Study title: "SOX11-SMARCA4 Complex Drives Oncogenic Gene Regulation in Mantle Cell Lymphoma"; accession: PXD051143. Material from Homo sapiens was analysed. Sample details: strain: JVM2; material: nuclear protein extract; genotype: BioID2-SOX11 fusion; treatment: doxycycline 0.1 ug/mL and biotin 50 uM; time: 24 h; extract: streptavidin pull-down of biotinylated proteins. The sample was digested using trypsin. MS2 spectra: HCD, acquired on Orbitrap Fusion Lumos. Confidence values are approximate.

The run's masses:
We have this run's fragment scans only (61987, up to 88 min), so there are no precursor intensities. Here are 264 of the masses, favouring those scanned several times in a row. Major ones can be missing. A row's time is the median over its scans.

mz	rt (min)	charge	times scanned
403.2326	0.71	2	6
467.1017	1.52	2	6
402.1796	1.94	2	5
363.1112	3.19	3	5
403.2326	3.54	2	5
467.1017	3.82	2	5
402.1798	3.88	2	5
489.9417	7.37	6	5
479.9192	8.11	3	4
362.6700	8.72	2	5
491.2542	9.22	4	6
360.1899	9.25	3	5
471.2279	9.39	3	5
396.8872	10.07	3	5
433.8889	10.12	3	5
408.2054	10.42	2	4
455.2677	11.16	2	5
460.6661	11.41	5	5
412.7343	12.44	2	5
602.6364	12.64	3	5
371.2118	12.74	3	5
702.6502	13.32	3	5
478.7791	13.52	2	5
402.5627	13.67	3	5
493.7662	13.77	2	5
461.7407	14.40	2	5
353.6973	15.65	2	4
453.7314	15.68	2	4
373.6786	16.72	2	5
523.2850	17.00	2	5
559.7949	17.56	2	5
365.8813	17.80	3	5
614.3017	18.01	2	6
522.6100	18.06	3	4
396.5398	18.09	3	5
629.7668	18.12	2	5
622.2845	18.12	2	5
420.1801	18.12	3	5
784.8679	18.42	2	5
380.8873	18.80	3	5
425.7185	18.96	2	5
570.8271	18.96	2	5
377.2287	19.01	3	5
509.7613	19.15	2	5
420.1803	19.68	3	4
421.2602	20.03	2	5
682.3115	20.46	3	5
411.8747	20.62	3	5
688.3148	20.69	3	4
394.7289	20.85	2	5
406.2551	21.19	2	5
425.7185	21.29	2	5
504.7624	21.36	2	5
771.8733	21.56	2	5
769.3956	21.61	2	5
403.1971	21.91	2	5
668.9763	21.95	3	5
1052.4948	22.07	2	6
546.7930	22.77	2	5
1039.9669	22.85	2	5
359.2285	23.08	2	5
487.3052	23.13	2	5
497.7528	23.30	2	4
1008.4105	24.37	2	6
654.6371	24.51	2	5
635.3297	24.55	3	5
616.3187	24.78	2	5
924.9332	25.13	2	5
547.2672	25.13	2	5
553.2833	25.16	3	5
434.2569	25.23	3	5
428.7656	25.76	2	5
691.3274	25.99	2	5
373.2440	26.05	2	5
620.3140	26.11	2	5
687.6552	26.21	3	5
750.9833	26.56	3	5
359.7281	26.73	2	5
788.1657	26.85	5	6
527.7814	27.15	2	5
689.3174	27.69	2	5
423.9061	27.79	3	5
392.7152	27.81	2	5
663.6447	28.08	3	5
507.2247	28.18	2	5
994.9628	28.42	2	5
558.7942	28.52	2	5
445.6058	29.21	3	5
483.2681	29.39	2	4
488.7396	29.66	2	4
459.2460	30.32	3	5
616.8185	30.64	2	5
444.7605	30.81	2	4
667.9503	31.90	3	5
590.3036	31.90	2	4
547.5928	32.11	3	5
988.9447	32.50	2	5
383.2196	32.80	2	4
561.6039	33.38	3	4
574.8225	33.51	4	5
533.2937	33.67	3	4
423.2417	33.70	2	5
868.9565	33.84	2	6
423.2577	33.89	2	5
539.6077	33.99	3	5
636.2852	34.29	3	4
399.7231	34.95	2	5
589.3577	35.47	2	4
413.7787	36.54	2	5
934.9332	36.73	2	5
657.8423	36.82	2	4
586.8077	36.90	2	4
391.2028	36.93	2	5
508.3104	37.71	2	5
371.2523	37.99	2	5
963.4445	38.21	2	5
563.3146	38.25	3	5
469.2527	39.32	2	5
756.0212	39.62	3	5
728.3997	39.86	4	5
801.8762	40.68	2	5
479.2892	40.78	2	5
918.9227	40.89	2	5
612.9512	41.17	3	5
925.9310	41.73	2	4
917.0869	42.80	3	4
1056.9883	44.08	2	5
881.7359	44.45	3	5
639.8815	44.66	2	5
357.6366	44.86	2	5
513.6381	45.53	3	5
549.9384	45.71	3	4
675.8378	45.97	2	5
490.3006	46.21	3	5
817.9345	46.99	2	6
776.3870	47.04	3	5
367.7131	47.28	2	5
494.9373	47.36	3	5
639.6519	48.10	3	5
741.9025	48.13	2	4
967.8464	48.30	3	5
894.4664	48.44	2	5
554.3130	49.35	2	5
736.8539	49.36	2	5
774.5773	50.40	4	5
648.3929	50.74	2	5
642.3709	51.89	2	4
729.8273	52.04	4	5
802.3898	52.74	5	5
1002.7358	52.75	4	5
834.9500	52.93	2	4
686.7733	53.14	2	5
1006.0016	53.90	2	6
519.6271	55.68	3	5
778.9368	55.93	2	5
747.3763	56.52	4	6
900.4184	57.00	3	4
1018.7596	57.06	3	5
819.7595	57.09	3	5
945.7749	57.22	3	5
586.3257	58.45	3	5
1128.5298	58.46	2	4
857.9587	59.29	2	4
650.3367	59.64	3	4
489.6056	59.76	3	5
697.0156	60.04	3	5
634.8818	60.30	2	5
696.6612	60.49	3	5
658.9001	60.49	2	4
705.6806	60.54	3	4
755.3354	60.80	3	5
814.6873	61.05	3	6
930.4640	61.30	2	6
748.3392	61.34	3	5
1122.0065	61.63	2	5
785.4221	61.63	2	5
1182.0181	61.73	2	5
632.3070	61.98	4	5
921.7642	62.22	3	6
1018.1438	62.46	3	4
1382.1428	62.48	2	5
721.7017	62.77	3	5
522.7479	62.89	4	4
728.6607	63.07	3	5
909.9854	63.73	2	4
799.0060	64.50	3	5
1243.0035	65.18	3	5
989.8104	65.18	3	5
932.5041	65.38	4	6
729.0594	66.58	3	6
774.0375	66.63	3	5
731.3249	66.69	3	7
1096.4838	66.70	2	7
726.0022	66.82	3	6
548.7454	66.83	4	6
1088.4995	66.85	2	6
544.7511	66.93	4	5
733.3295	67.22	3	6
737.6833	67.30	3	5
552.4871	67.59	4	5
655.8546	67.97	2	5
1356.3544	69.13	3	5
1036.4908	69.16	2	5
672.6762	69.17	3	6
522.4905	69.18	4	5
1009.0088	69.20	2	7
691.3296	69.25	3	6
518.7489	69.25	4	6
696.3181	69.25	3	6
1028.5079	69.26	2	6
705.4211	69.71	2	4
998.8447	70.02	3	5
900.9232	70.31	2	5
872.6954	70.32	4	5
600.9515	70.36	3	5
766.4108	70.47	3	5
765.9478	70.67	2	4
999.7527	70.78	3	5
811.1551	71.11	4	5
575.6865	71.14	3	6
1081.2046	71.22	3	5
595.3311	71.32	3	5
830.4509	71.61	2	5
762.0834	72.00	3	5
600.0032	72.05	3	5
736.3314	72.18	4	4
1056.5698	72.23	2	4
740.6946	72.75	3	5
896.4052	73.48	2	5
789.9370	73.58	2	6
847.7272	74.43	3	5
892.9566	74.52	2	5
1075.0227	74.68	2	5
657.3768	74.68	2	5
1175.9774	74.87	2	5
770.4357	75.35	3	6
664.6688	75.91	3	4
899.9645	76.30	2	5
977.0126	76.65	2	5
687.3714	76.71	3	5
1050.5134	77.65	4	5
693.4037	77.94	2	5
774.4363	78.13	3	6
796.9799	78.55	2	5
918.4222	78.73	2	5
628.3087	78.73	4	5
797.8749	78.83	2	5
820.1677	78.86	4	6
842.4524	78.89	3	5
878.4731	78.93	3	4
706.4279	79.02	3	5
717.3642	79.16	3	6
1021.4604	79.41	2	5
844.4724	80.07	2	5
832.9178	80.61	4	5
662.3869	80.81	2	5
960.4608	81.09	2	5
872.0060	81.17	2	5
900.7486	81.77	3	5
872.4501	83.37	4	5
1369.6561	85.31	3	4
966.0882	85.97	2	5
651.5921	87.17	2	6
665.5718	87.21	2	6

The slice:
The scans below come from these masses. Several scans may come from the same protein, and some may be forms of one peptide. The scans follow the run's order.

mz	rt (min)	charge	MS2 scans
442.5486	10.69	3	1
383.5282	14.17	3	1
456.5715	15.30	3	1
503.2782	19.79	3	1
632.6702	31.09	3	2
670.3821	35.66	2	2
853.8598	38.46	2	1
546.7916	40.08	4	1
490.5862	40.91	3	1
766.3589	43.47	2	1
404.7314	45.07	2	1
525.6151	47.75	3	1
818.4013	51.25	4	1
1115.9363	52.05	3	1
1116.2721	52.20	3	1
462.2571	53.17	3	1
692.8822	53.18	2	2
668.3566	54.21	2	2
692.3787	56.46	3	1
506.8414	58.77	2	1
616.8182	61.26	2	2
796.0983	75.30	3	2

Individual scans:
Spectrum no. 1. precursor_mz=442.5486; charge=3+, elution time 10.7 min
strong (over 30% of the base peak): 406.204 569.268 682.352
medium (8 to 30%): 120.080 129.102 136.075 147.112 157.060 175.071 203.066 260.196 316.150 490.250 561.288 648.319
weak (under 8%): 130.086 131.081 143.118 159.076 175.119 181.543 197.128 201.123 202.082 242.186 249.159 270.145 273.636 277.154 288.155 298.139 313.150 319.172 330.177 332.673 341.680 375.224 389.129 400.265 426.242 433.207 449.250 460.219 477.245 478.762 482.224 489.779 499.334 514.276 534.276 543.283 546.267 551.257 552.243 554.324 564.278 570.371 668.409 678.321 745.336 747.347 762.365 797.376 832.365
Best candidate: KSNFSNSADDIK
Assignment confidence: 99%
Interpreted peaks: 147.112 = y1, 260.196 = y2, 375.224 = y3, 490.250 = y4, 561.288 = y5, 648.319 = y6, 762.365 = y7, 330.177 = b3, 477.245 = b4, 564.278 = b5, 678.321 = b6, 129.102 = y1-H2O, 130.086 = y1-NH3, 242.186 = y2-H2O, 316.150 = y6-NH3 2+, 745.336 = y7-NH3, 832.365 = y8-NH3, 313.150 = b3-NH3, 460.219 = b4-NH3, 546.267 = b5-H2O, 273.636 = b5-H2O 2+, 747.347 = b7-H2O, 449.250 = a4, 389.129 = int. SADD, 120.080 = imm F
Another precursor seems to contribute: SDLYSSGR, charge 2, m/z 442.71; its peaks: 175.119 = y1, 203.066 = b2, 319.172 = y3, 406.204 = y4, 569.268 = y5, 682.352 = y6, 797.376 = y7

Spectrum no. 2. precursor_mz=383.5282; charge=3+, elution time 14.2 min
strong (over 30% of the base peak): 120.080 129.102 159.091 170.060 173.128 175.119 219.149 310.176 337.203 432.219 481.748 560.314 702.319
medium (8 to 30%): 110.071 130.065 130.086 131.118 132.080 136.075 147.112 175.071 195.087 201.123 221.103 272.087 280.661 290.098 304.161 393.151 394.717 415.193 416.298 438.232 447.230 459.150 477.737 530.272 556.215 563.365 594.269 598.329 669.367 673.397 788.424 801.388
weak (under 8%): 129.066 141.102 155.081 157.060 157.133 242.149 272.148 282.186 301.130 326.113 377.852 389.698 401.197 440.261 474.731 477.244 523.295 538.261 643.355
Best candidate: WSSDLKQER
Assignment confidence: 99%
Interpreted peaks: 175.119 = y1, 304.161 = y2, 432.219 = y3, 560.314 = y4, 280.661 = y4 2+, 673.397 = y5, 337.203 = y5 2+, 788.424 = y6, 394.717 = y6 2+, 438.232 = y7 2+, 481.748 = y8 2+, 415.193 = y3-NH3, 272.148 = y4-NH3 2+, 377.852 = precursor-NH3 3+, 272.087 = int. SSD-H2O, 290.098 = int. SSD, 159.091 = imm W

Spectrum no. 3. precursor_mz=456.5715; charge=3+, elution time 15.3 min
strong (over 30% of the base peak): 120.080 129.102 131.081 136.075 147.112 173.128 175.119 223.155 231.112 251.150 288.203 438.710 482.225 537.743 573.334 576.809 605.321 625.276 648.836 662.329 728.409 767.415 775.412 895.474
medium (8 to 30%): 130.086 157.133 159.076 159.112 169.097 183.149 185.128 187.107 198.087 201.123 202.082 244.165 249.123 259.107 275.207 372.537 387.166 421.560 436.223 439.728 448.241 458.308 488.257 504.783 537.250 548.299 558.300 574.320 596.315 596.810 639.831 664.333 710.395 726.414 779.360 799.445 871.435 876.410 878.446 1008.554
Best candidate: ASGGSLQGHDAVLR
Assignment confidence: 99%
Interpreted peaks: 175.119 = y1, 288.203 = y2, 458.308 = y4, 573.334 = y5, 710.395 = y6, 767.415 = y7, 895.474 = y8, 448.241 = y8 2+, 1008.554 = y9, 504.783 = y9 2+, 548.299 = y10 2+, 576.809 = y11 2+, 605.321 = y12 2+, 648.836 = y13 2+, 159.076 = b2, 878.446 = y8-NH3, 439.728 = y8-NH3 2+, 596.315 = y12-H2O 2+, 596.810 = y12-NH3 2+, 639.831 = y13-H2O 2+, 198.087 = b3-H2O, 131.081 = a2, 202.082 = int. SGG

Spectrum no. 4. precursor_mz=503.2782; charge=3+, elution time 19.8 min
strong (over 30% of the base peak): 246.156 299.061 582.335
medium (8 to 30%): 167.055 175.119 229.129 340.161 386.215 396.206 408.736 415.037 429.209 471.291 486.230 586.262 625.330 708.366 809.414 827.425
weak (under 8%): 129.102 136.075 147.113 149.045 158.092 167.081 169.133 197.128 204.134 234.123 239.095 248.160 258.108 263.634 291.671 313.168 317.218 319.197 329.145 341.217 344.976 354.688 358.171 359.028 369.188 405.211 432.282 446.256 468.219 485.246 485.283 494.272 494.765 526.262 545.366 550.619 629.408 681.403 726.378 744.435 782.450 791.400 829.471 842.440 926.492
Best candidate: KGDGAPVTTVPVPNR
Assignment confidence: 99%
Interpreted peaks: 175.119 = y1, 386.215 = y3, 485.283 = y4, 582.335 = y5, 291.671 = y5 2+, 681.403 = y6, 782.450 = y7, 358.171 = b4, 429.209 = b5, 526.262 = b6, 263.634 = b6 2+, 625.330 = b7, 313.168 = b7 2+, 726.378 = b8, 827.425 = b9, 926.492 = b10, 158.092 = y1-NH3, 369.188 = y3-NH3, 340.161 = b4-H2O, 708.366 = b8-H2O, 354.688 = b8-H2O 2+, 809.414 = b9-H2O, 405.211 = b9-H2O 2+, 169.133 = int. PV-CO, 197.128 = int. PV

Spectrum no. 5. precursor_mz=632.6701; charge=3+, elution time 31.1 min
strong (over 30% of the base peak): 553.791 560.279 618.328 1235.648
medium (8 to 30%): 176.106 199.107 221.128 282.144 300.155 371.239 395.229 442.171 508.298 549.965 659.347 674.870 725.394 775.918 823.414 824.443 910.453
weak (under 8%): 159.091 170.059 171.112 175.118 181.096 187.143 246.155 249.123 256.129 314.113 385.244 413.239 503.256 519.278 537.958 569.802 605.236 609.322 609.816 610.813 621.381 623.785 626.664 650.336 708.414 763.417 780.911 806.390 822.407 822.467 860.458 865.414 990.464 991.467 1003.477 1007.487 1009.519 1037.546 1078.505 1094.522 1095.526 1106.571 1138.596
Best candidate: FTPTTLPTSQNSIHPVR
Assignment confidence: 99%
Interpreted peaks: 175.118 = y1, 371.239 = y3, 508.298 = y4, 621.381 = y5, 708.414 = y6, 1037.546 = y9, 519.278 = y9 2+, 1138.596 = y10, 569.802 = y10 2+, 1235.648 = y11, 618.328 = y11 2+, 674.870 = y12 2+, 725.394 = y13 2+, 775.918 = y14 2+, 824.443 = y15 2+, 549.965 = y15 3+, 249.123 = b2, 609.322 = y11-H2O 2+, 609.816 = y11-NH3 2+, 221.128 = a2, 626.664 = precursor-H2O 3+, 171.112 = int. TP-CO, 181.096 = int. TP-H2O, 199.107 = int. TP, 282.144 = int. TPT-H2O, 300.155 = int. TPT, 413.239 = int. PTTL
Another precursor seems to contribute: SAPVM[Oxidation]LTLSDSK, charge 2, m/z 632.83; its peaks: 256.129 = b3, 650.336 = y6, 763.417 = y7, 910.453 = y8, 1009.519 = y9, 1106.571 = y10

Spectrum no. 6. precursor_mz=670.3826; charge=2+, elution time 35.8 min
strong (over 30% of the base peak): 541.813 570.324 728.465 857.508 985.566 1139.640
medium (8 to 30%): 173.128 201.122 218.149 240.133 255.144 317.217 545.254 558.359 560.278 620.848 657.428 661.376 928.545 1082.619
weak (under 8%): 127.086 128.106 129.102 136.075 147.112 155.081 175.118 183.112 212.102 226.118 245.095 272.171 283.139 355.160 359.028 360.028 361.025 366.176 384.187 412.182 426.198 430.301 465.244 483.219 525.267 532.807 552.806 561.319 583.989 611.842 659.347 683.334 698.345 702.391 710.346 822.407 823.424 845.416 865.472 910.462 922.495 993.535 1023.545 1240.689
Best candidate: VTGPGAEAVQIVAK
Assignment confidence: 99%
Interpreted peaks: 147.112 = y1, 218.149 = y2, 317.217 = y3, 430.301 = y4, 558.359 = y5, 657.428 = y6, 728.465 = y7, 857.508 = y8, 928.545 = y9, 985.566 = y10, 1082.619 = y11, 541.813 = y11 2+, 1139.640 = y12, 570.324 = y12 2+, 1240.689 = y13, 620.848 = y13 2+, 201.122 = b2, 683.334 = b8, 910.462 = b10, 1023.545 = b11, 129.102 = y1-H2O, 532.807 = y11-H2O 2+, 561.319 = y12-H2O 2+, 611.842 = y13-H2O 2+, 183.112 = b2-H2O, 240.133 = b3-H2O, 465.244 = b6-H2O, 173.128 = a2, 661.376 = precursor-H2O 2+, 127.086 = int. GP-CO, 155.081 = int. GP, 212.102 = int. GPG, 226.118 = int. PGA, 283.139 = int. GPGA, 355.160 = int. PGAE, 426.198 = int. PGAEA, 525.267 = int. PGAEAV

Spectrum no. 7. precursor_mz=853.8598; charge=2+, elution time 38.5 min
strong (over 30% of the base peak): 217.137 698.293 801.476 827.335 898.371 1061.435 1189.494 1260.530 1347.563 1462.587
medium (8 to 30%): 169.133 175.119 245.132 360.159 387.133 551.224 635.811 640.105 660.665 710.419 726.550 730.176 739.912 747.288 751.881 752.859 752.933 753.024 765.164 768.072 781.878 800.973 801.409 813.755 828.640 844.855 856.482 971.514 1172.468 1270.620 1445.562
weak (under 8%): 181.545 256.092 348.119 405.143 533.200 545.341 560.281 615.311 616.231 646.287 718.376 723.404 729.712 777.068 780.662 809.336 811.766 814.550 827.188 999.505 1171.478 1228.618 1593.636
Best candidate: IMDSAQYAEFC[Carbamidomethyl]ESR
Assignment confidence: 99%
Interpreted peaks: 175.119 = y1, 551.224 = y4, 698.293 = y5, 827.335 = y6, 898.371 = y7, 1061.435 = y8, 1189.494 = y9, 1260.530 = y10, 1347.563 = y11, 1462.587 = y12, 1593.636 = y13, 245.132 = b2, 360.159 = b3, 646.287 = b6, 1445.562 = b12, 1171.478 = y9-H2O, 1172.468 = y9-NH3, 217.137 = a2, 844.855 = precursor-H2O 2+, 405.143 = int. MDSA

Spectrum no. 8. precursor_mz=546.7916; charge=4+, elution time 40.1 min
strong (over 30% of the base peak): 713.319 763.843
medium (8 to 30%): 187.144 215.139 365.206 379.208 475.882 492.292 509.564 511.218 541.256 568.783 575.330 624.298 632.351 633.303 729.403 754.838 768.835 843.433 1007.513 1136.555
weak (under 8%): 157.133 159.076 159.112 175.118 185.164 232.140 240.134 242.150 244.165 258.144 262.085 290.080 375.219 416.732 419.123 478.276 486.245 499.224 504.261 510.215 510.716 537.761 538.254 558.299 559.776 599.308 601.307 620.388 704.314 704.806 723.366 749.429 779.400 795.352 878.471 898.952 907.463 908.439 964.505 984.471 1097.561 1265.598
Best candidate: ASVLQQLDRVDETPGPPHPK
Assignment confidence: 99%
Interpreted peaks: 244.165 = y2, 478.276 = y4, 575.330 = y5, 632.351 = y6, 729.403 = y7, 365.206 = y7 2+, 537.761 = y10 2+, 779.400 = y14 2+, 843.433 = y15 2+, 907.463 = y16 2+, 159.076 = b2, 258.144 = b3, 558.299 = y5-NH3, 898.952 = y16-NH3 2+, 240.134 = b3-H2O
Another precursor seems to contribute: LTC[Carbamidomethyl]EEEEEKIFGR, charge 3, m/z 547.26; its peaks: 175.118 = y1, 215.139 = b2, 232.140 = y2, 379.208 = y3, 492.292 = y4, 620.388 = y5, 749.429 = y6, 878.471 = y7, 1007.513 = y8, 1136.555 = y9, 1265.598 = y10

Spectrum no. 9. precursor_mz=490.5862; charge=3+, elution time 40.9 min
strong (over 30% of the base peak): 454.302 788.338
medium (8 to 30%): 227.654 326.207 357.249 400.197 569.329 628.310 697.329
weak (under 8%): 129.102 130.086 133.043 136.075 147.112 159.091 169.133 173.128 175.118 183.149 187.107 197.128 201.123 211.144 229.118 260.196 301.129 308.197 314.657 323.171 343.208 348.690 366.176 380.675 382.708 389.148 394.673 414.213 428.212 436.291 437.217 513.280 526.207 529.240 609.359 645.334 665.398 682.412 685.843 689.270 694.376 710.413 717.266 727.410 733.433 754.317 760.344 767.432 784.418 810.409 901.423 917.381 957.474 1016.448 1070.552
Best candidate: VYHLDC[Carbamidomethyl]LDPPLK
Assignment confidence: 99%
Interpreted peaks: 147.112 = y1, 260.196 = y2, 357.249 = y3, 454.302 = y4, 227.654 = y4 2+, 569.329 = y5, 682.412 = y6, 957.474 = y8, 1070.552 = y9, 685.843 = y11 2+, 400.197 = b3, 513.280 = b4, 628.310 = b5, 314.657 = b5 2+, 788.338 = b6, 394.673 = b6 2+, 901.423 = b7, 1016.448 = b8, 129.102 = y1-H2O, 130.086 = y1-NH3, 436.291 = y4-H2O, 760.344 = a6, 183.149 = int. PL-CO, 201.123 = int. LD-CO, 211.144 = int. PL, 229.118 = int. LD, 301.129 = int. YH, 308.197 = int. PPL, 366.176 = int. HLD, 389.148 = int. LDC[Carbamidomethyl], 414.213 = int. YHL, 526.207 = int. HLDC[Carbamidomethyl], 529.240 = int. YHLD, 133.043 = imm C(cam), 136.075 = imm Y

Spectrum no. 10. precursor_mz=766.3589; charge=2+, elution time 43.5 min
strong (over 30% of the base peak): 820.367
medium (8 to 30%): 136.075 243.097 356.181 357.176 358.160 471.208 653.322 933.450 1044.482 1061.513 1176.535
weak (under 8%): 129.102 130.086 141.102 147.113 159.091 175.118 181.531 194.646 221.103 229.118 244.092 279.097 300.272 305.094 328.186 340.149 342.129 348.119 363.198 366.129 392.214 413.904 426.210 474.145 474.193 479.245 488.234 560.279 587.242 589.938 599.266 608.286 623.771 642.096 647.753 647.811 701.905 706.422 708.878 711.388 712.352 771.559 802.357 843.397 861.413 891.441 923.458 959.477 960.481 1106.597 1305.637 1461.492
Best candidate: [Acetyl]-AELDQLPDESSSAK
Assignment confidence: 99%
Interpreted peaks: 147.113 = y1, 392.214 = y4, 479.245 = y5, 608.286 = y6, 820.367 = y8, 933.450 = y9, 1061.513 = y10, 1176.535 = y11, 243.097 = b2, 356.181 = b3, 471.208 = b4, 599.266 = b5, 712.352 = b6, 129.102 = y1-H2O, 130.086 = y1-NH3, 802.357 = y8-H2O, 1044.482 = y10-NH3, 328.186 = a3, 229.118 = int. LD, 244.092 = int. DQ, 340.149 = int. ELD-H2O, 342.129 = int. PDE, 357.176 = int. LDQ, 358.160 = int. ELD

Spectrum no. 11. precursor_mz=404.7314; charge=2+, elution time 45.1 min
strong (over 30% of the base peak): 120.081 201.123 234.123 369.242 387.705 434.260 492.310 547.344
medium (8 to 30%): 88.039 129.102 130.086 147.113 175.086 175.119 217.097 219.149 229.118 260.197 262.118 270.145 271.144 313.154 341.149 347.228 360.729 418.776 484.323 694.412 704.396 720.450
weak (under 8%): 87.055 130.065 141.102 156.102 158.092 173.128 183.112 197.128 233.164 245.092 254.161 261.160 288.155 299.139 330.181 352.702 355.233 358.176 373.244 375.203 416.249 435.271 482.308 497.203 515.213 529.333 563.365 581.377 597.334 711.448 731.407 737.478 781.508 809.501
Best candidate: NFLSSLK
Assignment confidence: 95%
Other possibilities: NFISSLK (5%)
Interpreted peaks for the first candidate: 147.113 = y1, 260.197 = y2, 347.228 = y3, 434.260 = y4, 547.344 = y5, 694.412 = y6, 262.118 = b2, 375.203 = b3, 129.102 = y1-H2O, 130.086 = y1-NH3, 416.249 = y4-H2O, 529.333 = y5-H2O, 245.092 = b2-NH3, 358.176 = b3-NH3, 87.055 = a1, 234.123 = a2, 270.145 = int. LSS-H2O, 288.155 = int. LSS, 120.081 = imm F

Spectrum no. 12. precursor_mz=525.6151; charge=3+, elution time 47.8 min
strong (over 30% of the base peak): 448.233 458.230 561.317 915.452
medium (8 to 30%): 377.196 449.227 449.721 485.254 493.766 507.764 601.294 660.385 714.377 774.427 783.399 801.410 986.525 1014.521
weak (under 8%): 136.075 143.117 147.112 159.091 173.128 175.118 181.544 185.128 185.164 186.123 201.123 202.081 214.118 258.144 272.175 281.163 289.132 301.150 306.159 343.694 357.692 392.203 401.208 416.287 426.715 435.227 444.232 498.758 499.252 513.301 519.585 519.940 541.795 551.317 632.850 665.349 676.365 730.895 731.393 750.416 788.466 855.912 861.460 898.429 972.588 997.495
Best candidate: K[Carboxymethyl]REELSNVLAAMR
Assignment confidence: 70%
Interpreted peaks: 175.118 = y1, 306.159 = y2, 377.196 = y3, 448.233 = y4, 561.317 = y5, 281.163 = y5 2+, 660.385 = y6, 774.427 = y7, 861.460 = y8, 601.294 = b4, 301.150 = b4 2+, 714.377 = b5, 357.692 = b5 2+, 801.410 = b6, 401.208 = b6 2+, 915.452 = b7, 458.230 = b7 2+, 1014.521 = b8, 507.764 = b8 2+, 289.132 = y2-NH3, 783.399 = b6-H2O, 392.203 = b6-H2O 2+, 898.429 = b7-NH3, 449.227 = b7-H2O 2+, 449.721 = b7-NH3 2+, 997.495 = b8-NH3, 498.758 = b8-H2O 2+, 499.252 = b8-NH3 2+, 986.525 = a8, 519.940 = precursor-NH3 3+, 173.128 = int. LS-CO, 185.128 = int. LA, 186.123 = int. NV-CO, 201.123 = int. LS, 202.081 = int. SN, 214.118 = int. NV

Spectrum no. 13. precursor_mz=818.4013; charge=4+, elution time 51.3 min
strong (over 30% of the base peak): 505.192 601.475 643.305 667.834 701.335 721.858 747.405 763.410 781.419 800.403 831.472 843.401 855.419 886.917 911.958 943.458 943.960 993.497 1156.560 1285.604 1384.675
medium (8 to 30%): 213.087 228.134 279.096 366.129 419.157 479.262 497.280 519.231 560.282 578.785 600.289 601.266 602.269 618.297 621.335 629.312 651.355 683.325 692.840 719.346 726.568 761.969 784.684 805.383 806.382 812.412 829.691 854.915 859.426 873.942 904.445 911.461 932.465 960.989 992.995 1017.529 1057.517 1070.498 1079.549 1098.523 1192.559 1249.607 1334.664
Best candidate: TGLGTHTIPDYEVLSNEPHETM[Oxidation]PIAAFGQK selected as M+1
Assignment confidence: 90%
Interpreted peaks: 479.262 = y4, 621.335 = y6, 831.472 = y8, 1079.549 = y10, 721.858 = y13 2+, 843.401 = y15 2+, 886.917 = y16 2+, 943.458 = y17 2+, 629.312 = y17 3+, 992.995 = y18 2+, 1057.517 = y19 2+, 781.419 = b8, 993.497 = b10, 1156.560 = b11, 578.785 = b11 2+, 1285.604 = b12, 643.305 = b12 2+, 1384.675 = b13, 692.840 = b13 2+, 854.915 = y16-CH4SO 2+, 911.461 = y17-CH4SO 2+, 960.989 = y18-CH4SO 2+, 763.410 = b8-H2O, 213.087 = int. PD, 228.134 = int. GLG, 279.096 = int. DY, 505.192 = int. PDYE, 855.419 = y16-CH4SO 2+ isotope, 911.958 = y17-CH4SO 2+ isotope, 943.960 = y17 2+ isotope

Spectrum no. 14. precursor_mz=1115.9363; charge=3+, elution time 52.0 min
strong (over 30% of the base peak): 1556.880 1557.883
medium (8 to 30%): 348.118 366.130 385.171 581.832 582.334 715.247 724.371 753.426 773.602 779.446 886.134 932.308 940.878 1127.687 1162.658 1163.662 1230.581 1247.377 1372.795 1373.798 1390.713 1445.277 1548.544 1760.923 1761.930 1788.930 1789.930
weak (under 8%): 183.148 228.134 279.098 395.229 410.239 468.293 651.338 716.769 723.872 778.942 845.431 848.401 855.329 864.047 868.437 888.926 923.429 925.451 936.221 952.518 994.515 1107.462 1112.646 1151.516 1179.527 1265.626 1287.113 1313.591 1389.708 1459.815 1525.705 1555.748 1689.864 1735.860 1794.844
Best candidate: GSVPSPSPRPQALDATQVPSPLPLAQPSTPPVR selected as M+1
Assignment confidence: 90%
Interpreted peaks: 468.293 = y4, 753.426 = y7, 952.518 = y9, 1162.658 = y11, 581.832 = y11 2+, 1372.795 = y13, 1459.815 = y14, 1556.880 = y15, 778.942 = y15 2+, 1389.708 = b14, 1689.864 = b17, 845.431 = b17 2+, 1788.930 = b18, 1760.923 = a18, 395.229 = int. PSPL, 410.239 = int. PQAL, 582.334 = y11 2+ isotope, 779.446 = y15 2+ isotope, 1163.662 = y11 isotope, 1373.798 = y13 isotope, 1390.713 = b14 isotope, 1557.883 = y15 isotope, 1761.930 = a18 isotope, 1789.930 = b18 isotope

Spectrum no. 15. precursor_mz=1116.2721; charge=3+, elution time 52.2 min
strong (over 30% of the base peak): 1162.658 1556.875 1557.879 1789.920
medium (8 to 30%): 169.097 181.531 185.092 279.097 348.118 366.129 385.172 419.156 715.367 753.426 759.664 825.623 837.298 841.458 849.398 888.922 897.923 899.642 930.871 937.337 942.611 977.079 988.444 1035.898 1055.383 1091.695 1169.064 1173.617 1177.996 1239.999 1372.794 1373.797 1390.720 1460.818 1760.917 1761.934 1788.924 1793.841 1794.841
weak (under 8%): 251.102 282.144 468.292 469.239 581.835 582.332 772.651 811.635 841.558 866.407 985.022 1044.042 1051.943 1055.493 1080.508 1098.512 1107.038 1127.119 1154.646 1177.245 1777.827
Best candidate: GSVPSPSPRPQALDATQVPSPLPLAQPSTPPVR selected as M+2
Assignment confidence: 60%
Interpreted peaks: 468.292 = y4, 753.426 = y7, 1162.658 = y11, 581.835 = y11 2+, 1372.794 = y13, 1556.875 = y15, 1788.924 = b18, 582.332 = y11 2+ isotope, 1373.797 = y13 isotope, 1557.879 = y15 isotope, 1789.920 = b18 isotope

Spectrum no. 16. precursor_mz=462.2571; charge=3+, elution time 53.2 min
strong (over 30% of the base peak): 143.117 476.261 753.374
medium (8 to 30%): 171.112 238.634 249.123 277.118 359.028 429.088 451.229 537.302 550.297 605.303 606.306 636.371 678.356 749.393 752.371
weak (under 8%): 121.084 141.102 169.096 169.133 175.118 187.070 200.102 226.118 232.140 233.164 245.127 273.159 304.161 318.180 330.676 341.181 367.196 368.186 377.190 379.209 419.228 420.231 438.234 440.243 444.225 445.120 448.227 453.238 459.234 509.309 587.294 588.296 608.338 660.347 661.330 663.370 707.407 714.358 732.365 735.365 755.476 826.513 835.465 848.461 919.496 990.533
Best candidate: VPPTAAVAQVFER
Assignment confidence: 99%
Interpreted peaks: 175.118 = y1, 304.161 = y2, 451.229 = y3, 226.118 = y3 2+, 550.297 = y4, 678.356 = y5, 749.393 = y6, 848.461 = y7, 919.496 = y8, 990.533 = y9, 537.302 = b6, 636.371 = b7, 707.407 = b8, 835.465 = b9, 660.347 = y5-H2O, 661.330 = y5-NH3, 330.676 = y5-H2O 2+, 732.365 = y6-NH3, 169.133 = a2, 509.309 = a6
Another precursor seems to contribute: GIFEPFGR, charge 2, m/z 461.74; its peaks: 171.112 = b2, 232.140 = y2, 318.180 = b3, 379.209 = y3, 476.261 = y4, 605.303 = y5, 752.371 = y6

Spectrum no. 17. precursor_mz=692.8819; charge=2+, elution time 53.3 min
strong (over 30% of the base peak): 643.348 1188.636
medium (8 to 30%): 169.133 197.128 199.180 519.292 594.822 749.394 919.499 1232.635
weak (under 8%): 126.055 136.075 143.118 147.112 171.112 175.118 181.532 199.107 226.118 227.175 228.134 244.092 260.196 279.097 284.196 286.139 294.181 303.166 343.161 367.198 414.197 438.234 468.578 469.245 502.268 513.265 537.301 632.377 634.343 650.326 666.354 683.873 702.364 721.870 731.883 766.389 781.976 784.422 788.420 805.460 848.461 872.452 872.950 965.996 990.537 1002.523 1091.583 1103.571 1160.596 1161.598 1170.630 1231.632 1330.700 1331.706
Same neutral mass as scan 16, at another charge and at about the same time. Recurring here: that scan's b6, y1, y6, y7, y8 and y9.
Best candidate: VPPTAAVAQVFER
Assignment confidence: 99%
Interpreted peaks: 175.118 = y1, 749.394 = y6, 848.461 = y7, 919.499 = y8, 990.537 = y9, 1091.583 = y10, 1188.636 = y11, 594.822 = y11 2+, 643.348 = y12 2+, 197.128 = b2, 294.181 = b3, 537.301 = b6, 1170.630 = y11-H2O, 634.343 = y12-H2O 2+, 519.292 = b6-H2O, 169.133 = a2, 683.873 = precursor-H2O 2+, 143.118 = int. AV-CO, 171.112 = int. AV, 199.107 = int. PT, 228.134 = int. QV, 367.198 = int. PPTA, 438.234 = int. PPTAA

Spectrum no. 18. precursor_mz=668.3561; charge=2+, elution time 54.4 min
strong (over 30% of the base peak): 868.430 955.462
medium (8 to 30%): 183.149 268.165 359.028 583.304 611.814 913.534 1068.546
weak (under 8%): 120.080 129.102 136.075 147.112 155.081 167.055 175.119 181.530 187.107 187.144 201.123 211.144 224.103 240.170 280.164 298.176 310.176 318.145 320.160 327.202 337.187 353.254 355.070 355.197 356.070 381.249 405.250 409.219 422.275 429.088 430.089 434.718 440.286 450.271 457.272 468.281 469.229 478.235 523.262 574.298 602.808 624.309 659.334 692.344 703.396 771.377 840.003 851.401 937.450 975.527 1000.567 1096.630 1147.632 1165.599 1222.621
Best candidate: IGPLSPFTNAYR
Assignment confidence: 99%
Interpreted peaks: 175.119 = y1, 409.219 = y3, 523.262 = y4, 624.309 = y5, 771.377 = y6, 868.430 = y7, 434.718 = y7 2+, 955.462 = y8, 478.235 = y8 2+, 1068.546 = y9, 1165.599 = y10, 583.304 = y10 2+, 1222.621 = y11, 611.814 = y11 2+, 268.165 = b3, 381.249 = b4, 468.281 = b5, 851.401 = y7-NH3, 937.450 = y8-H2O, 469.229 = y8-H2O 2+, 574.298 = y10-H2O 2+, 602.808 = y11-H2O 2+, 450.271 = b5-H2O, 240.170 = a3, 353.254 = a4, 440.286 = a5, 155.081 = int. GP, 183.149 = int. PL-CO, 201.123 = int. LS, 211.144 = int. PL, 280.164 = int. PLS-H2O, 298.176 = int. PLS, 355.197 = int. GPLS, 120.080 = imm F, 136.075 = imm Y

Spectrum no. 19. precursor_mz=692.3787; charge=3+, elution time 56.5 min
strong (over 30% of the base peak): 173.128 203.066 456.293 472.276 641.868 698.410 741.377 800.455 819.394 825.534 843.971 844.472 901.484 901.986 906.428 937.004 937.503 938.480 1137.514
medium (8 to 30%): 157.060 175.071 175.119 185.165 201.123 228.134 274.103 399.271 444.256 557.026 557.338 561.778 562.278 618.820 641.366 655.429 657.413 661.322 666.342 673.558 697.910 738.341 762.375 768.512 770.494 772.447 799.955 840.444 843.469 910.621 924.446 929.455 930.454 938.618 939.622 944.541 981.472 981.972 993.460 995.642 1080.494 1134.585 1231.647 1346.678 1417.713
Best candidate: IR[Dimethyl]FPILGLGSSSGTNTSSPR
Assignment confidence: 85%
Interpreted peaks: 175.119 = y1, 661.322 = y6, 762.375 = y7, 819.394 = y8, 906.428 = y9, 993.460 = y10, 1080.494 = y11, 1137.514 = y12, 655.429 = b5, 768.512 = b6, 825.534 = b7, 938.618 = b8, 995.642 = b9, 910.621 = a8, 939.622 = b8 isotope

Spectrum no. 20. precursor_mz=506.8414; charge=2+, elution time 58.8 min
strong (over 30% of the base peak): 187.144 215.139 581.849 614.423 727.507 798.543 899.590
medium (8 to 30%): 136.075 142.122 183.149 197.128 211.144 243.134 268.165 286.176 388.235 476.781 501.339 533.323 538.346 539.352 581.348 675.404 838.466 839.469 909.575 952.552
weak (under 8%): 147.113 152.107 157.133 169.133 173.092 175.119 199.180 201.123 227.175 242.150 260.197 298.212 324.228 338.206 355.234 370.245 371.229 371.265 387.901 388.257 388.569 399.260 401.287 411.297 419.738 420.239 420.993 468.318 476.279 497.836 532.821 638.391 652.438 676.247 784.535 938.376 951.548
Best candidate: LTAILLQIK
Assignment confidence: 99%
Interpreted peaks: 147.113 = y1, 260.197 = y2, 388.257 = y3, 501.339 = y4, 614.423 = y5, 727.507 = y6, 798.543 = y7, 899.590 = y8, 215.139 = b2, 286.176 = b3, 399.260 = b4, 370.245 = y3-H2O, 371.229 = y3-NH3, 197.128 = b2-H2O, 268.165 = b3-H2O, 187.144 = a2, 371.265 = a4, 497.836 = precursor-H2O 2+, 173.092 = int. TA, 199.180 = int. IL-CO, 227.175 = int. IL, 242.150 = int. LQ, 298.212 = int. AIL, 355.234 = int. LLQ, 411.297 = int. AILL, 468.318 = int. ILLQ
Another precursor seems to contribute: ELLPLIYHHLLR, charge 3, m/z 506.30; its peaks: 175.119 = y1, 243.134 = b2, 401.287 = y3, 538.346 = y4, 675.404 = y5, 838.466 = y6, 951.548 = y7

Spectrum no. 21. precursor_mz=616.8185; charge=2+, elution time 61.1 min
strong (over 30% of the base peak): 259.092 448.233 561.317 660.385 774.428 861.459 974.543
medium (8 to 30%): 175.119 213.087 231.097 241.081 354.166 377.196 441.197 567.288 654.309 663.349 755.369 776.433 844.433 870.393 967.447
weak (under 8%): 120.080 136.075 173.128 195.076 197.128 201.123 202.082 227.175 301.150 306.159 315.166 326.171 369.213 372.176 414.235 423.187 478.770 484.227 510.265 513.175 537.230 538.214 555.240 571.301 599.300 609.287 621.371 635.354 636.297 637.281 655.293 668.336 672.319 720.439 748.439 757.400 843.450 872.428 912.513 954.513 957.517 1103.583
Best candidate: EELSNVLAAMR
Assignment confidence: 99%
Interpreted peaks: 175.119 = y1, 306.159 = y2, 377.196 = y3, 448.233 = y4, 561.317 = y5, 660.385 = y6, 774.428 = y7, 861.459 = y8, 974.543 = y9, 1103.583 = y10, 259.092 = b2, 372.176 = b3, 672.319 = b6, 757.400 = y7-NH3, 843.450 = y8-H2O, 844.433 = y8-NH3, 957.517 = y9-NH3, 478.770 = y9-H2O 2+, 241.081 = b2-H2O, 354.166 = b3-H2O, 441.197 = b4-H2O, 555.240 = b5-H2O, 654.309 = b6-H2O, 655.293 = b6-NH3, 231.097 = a2, 173.128 = int. LS-CO, 201.123 = int. LS, 202.082 = int. SN, 301.150 = int. SNV, 315.166 = int. LSN, 414.235 = int. LSNV

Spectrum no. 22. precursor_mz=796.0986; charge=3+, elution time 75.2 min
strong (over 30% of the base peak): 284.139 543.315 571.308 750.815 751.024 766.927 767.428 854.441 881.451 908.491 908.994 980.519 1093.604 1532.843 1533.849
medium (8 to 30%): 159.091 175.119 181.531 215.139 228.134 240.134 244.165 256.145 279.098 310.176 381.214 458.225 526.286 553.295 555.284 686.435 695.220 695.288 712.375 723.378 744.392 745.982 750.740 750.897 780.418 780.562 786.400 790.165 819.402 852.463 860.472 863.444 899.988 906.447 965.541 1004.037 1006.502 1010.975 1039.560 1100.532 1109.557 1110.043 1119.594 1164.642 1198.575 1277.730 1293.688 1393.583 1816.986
Best candidate: KEEAIPWPGTLAIVHSYIAYK
Assignment confidence: 99%
Interpreted peaks: 310.176 = y2, 381.214 = y3, 744.392 = y6, 881.451 = y7, 980.519 = y8, 1093.604 = y9, 1164.642 = y10, 1277.730 = y11, 1532.843 = y14, 766.927 = y14 2+, 908.491 = y16 2+, 458.225 = b4, 571.308 = b5, 854.441 = b7, 1109.557 = b10, 555.284 = b10 2+, 1293.688 = b12, 863.444 = y7-H2O, 899.988 = y16-NH3 2+, 240.134 = b2-H2O, 553.295 = b5-H2O, 543.315 = a5, 215.139 = int. TL, 256.145 = int. PW-CO, 284.139 = int. PW, 159.091 = imm W, 767.428 = y14 2+ isotope, 908.994 = y16 2+ isotope, 1533.849 = y14 isotope

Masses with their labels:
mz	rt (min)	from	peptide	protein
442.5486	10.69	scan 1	KSNFSNSADDIK	CBX5
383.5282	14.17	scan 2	WSSDLKQER	PHF21A
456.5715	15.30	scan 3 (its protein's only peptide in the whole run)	ASGGSLQGHDAVLR	NGDN (rests on one peptide)
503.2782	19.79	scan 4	KGDGAPVTTVPVPNR	ARID3B
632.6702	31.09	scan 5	FTPTTLPTSQNSIHPVR	PHF21A
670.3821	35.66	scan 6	VTGPGAEAVQIVAK	PHF21A
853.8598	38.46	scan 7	IMDSAQYAEFC[Carbamidomethyl]ESR	SUPT3H
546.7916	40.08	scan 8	ASVLQQLDRVDETPGPPHPK	MED26
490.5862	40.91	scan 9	VYHLDC[Carbamidomethyl]LDPPLK	PHF21A
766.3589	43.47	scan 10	[Acetyl]-AELDQLPDESSSAK	LIN9
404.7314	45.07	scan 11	NFLSSLK	C18orf21 (or a close relative)
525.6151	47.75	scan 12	K[Carboxymethyl]REELSNVLAAMR (uncertain)	RPL36, if the peptide is right
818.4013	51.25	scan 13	TGLGTHTIPDYEVLSNEPHETM[Oxidation]PIAAFGQK selected as M+1	LIN9
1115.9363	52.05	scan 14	GSVPSPSPRPQALDATQVPSPLPLAQPSTPPVR selected as M+1	MED26
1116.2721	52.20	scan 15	GSVPSPSPRPQALDATQVPSPLPLAQPSTPPVR selected as M+2 (uncertain)	MED26, if the peptide is right
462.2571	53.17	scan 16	VPPTAAVAQVFER	ARID3B
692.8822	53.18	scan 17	VPPTAAVAQVFER	ARID3B
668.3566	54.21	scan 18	IGPLSPFTNAYR	SUPT3H
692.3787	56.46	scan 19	IR[Dimethyl]FPILGLGSSSGTNTSSPR	ARID3B
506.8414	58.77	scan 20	LTAILLQIK	LIN9
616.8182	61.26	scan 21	EELSNVLAAMR	RPL36
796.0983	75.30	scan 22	KEEAIPWPGTLAIVHSYIAYK	PHF21A

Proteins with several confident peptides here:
- Scans 2, 5, 6, 9 and 22: 5 peptides of PHD finger protein 21A (PHF21A, Q96BD5). These scans cover residues 186-199, 269-285, 509-520, 539-559 and 572-580 of its 680 residues.
- Scans 4, 16, 17 and 19: 3 peptides of AT-rich interactive domain-containing protein 3B (ARID3B, Q8IVW6). These scans cover residues 72-84, 360-379 and 388-402 of its 561 residues.
- Scans 7 and 18: 2 peptides of Transcription initiation protein SPT3 homolog (SUPT3H, O75486). These scans cover residues 176-189 and 297-308 of its 317 residues.
- Scans 8 and 14: 2 peptides of Mediator of RNA polymerase II transcription subunit 26 (MED26, O95402). These scans cover residues 247-266 and 295-327 of its 600 residues. Scan 15 may belong here too.
- Scans 10, 13 and 20: 3 peptides of Protein lin-9 homolog (LIN9, Q5TKA1). These scans cover residues 2-15, 259-288 and 467-475 of its 542 residues.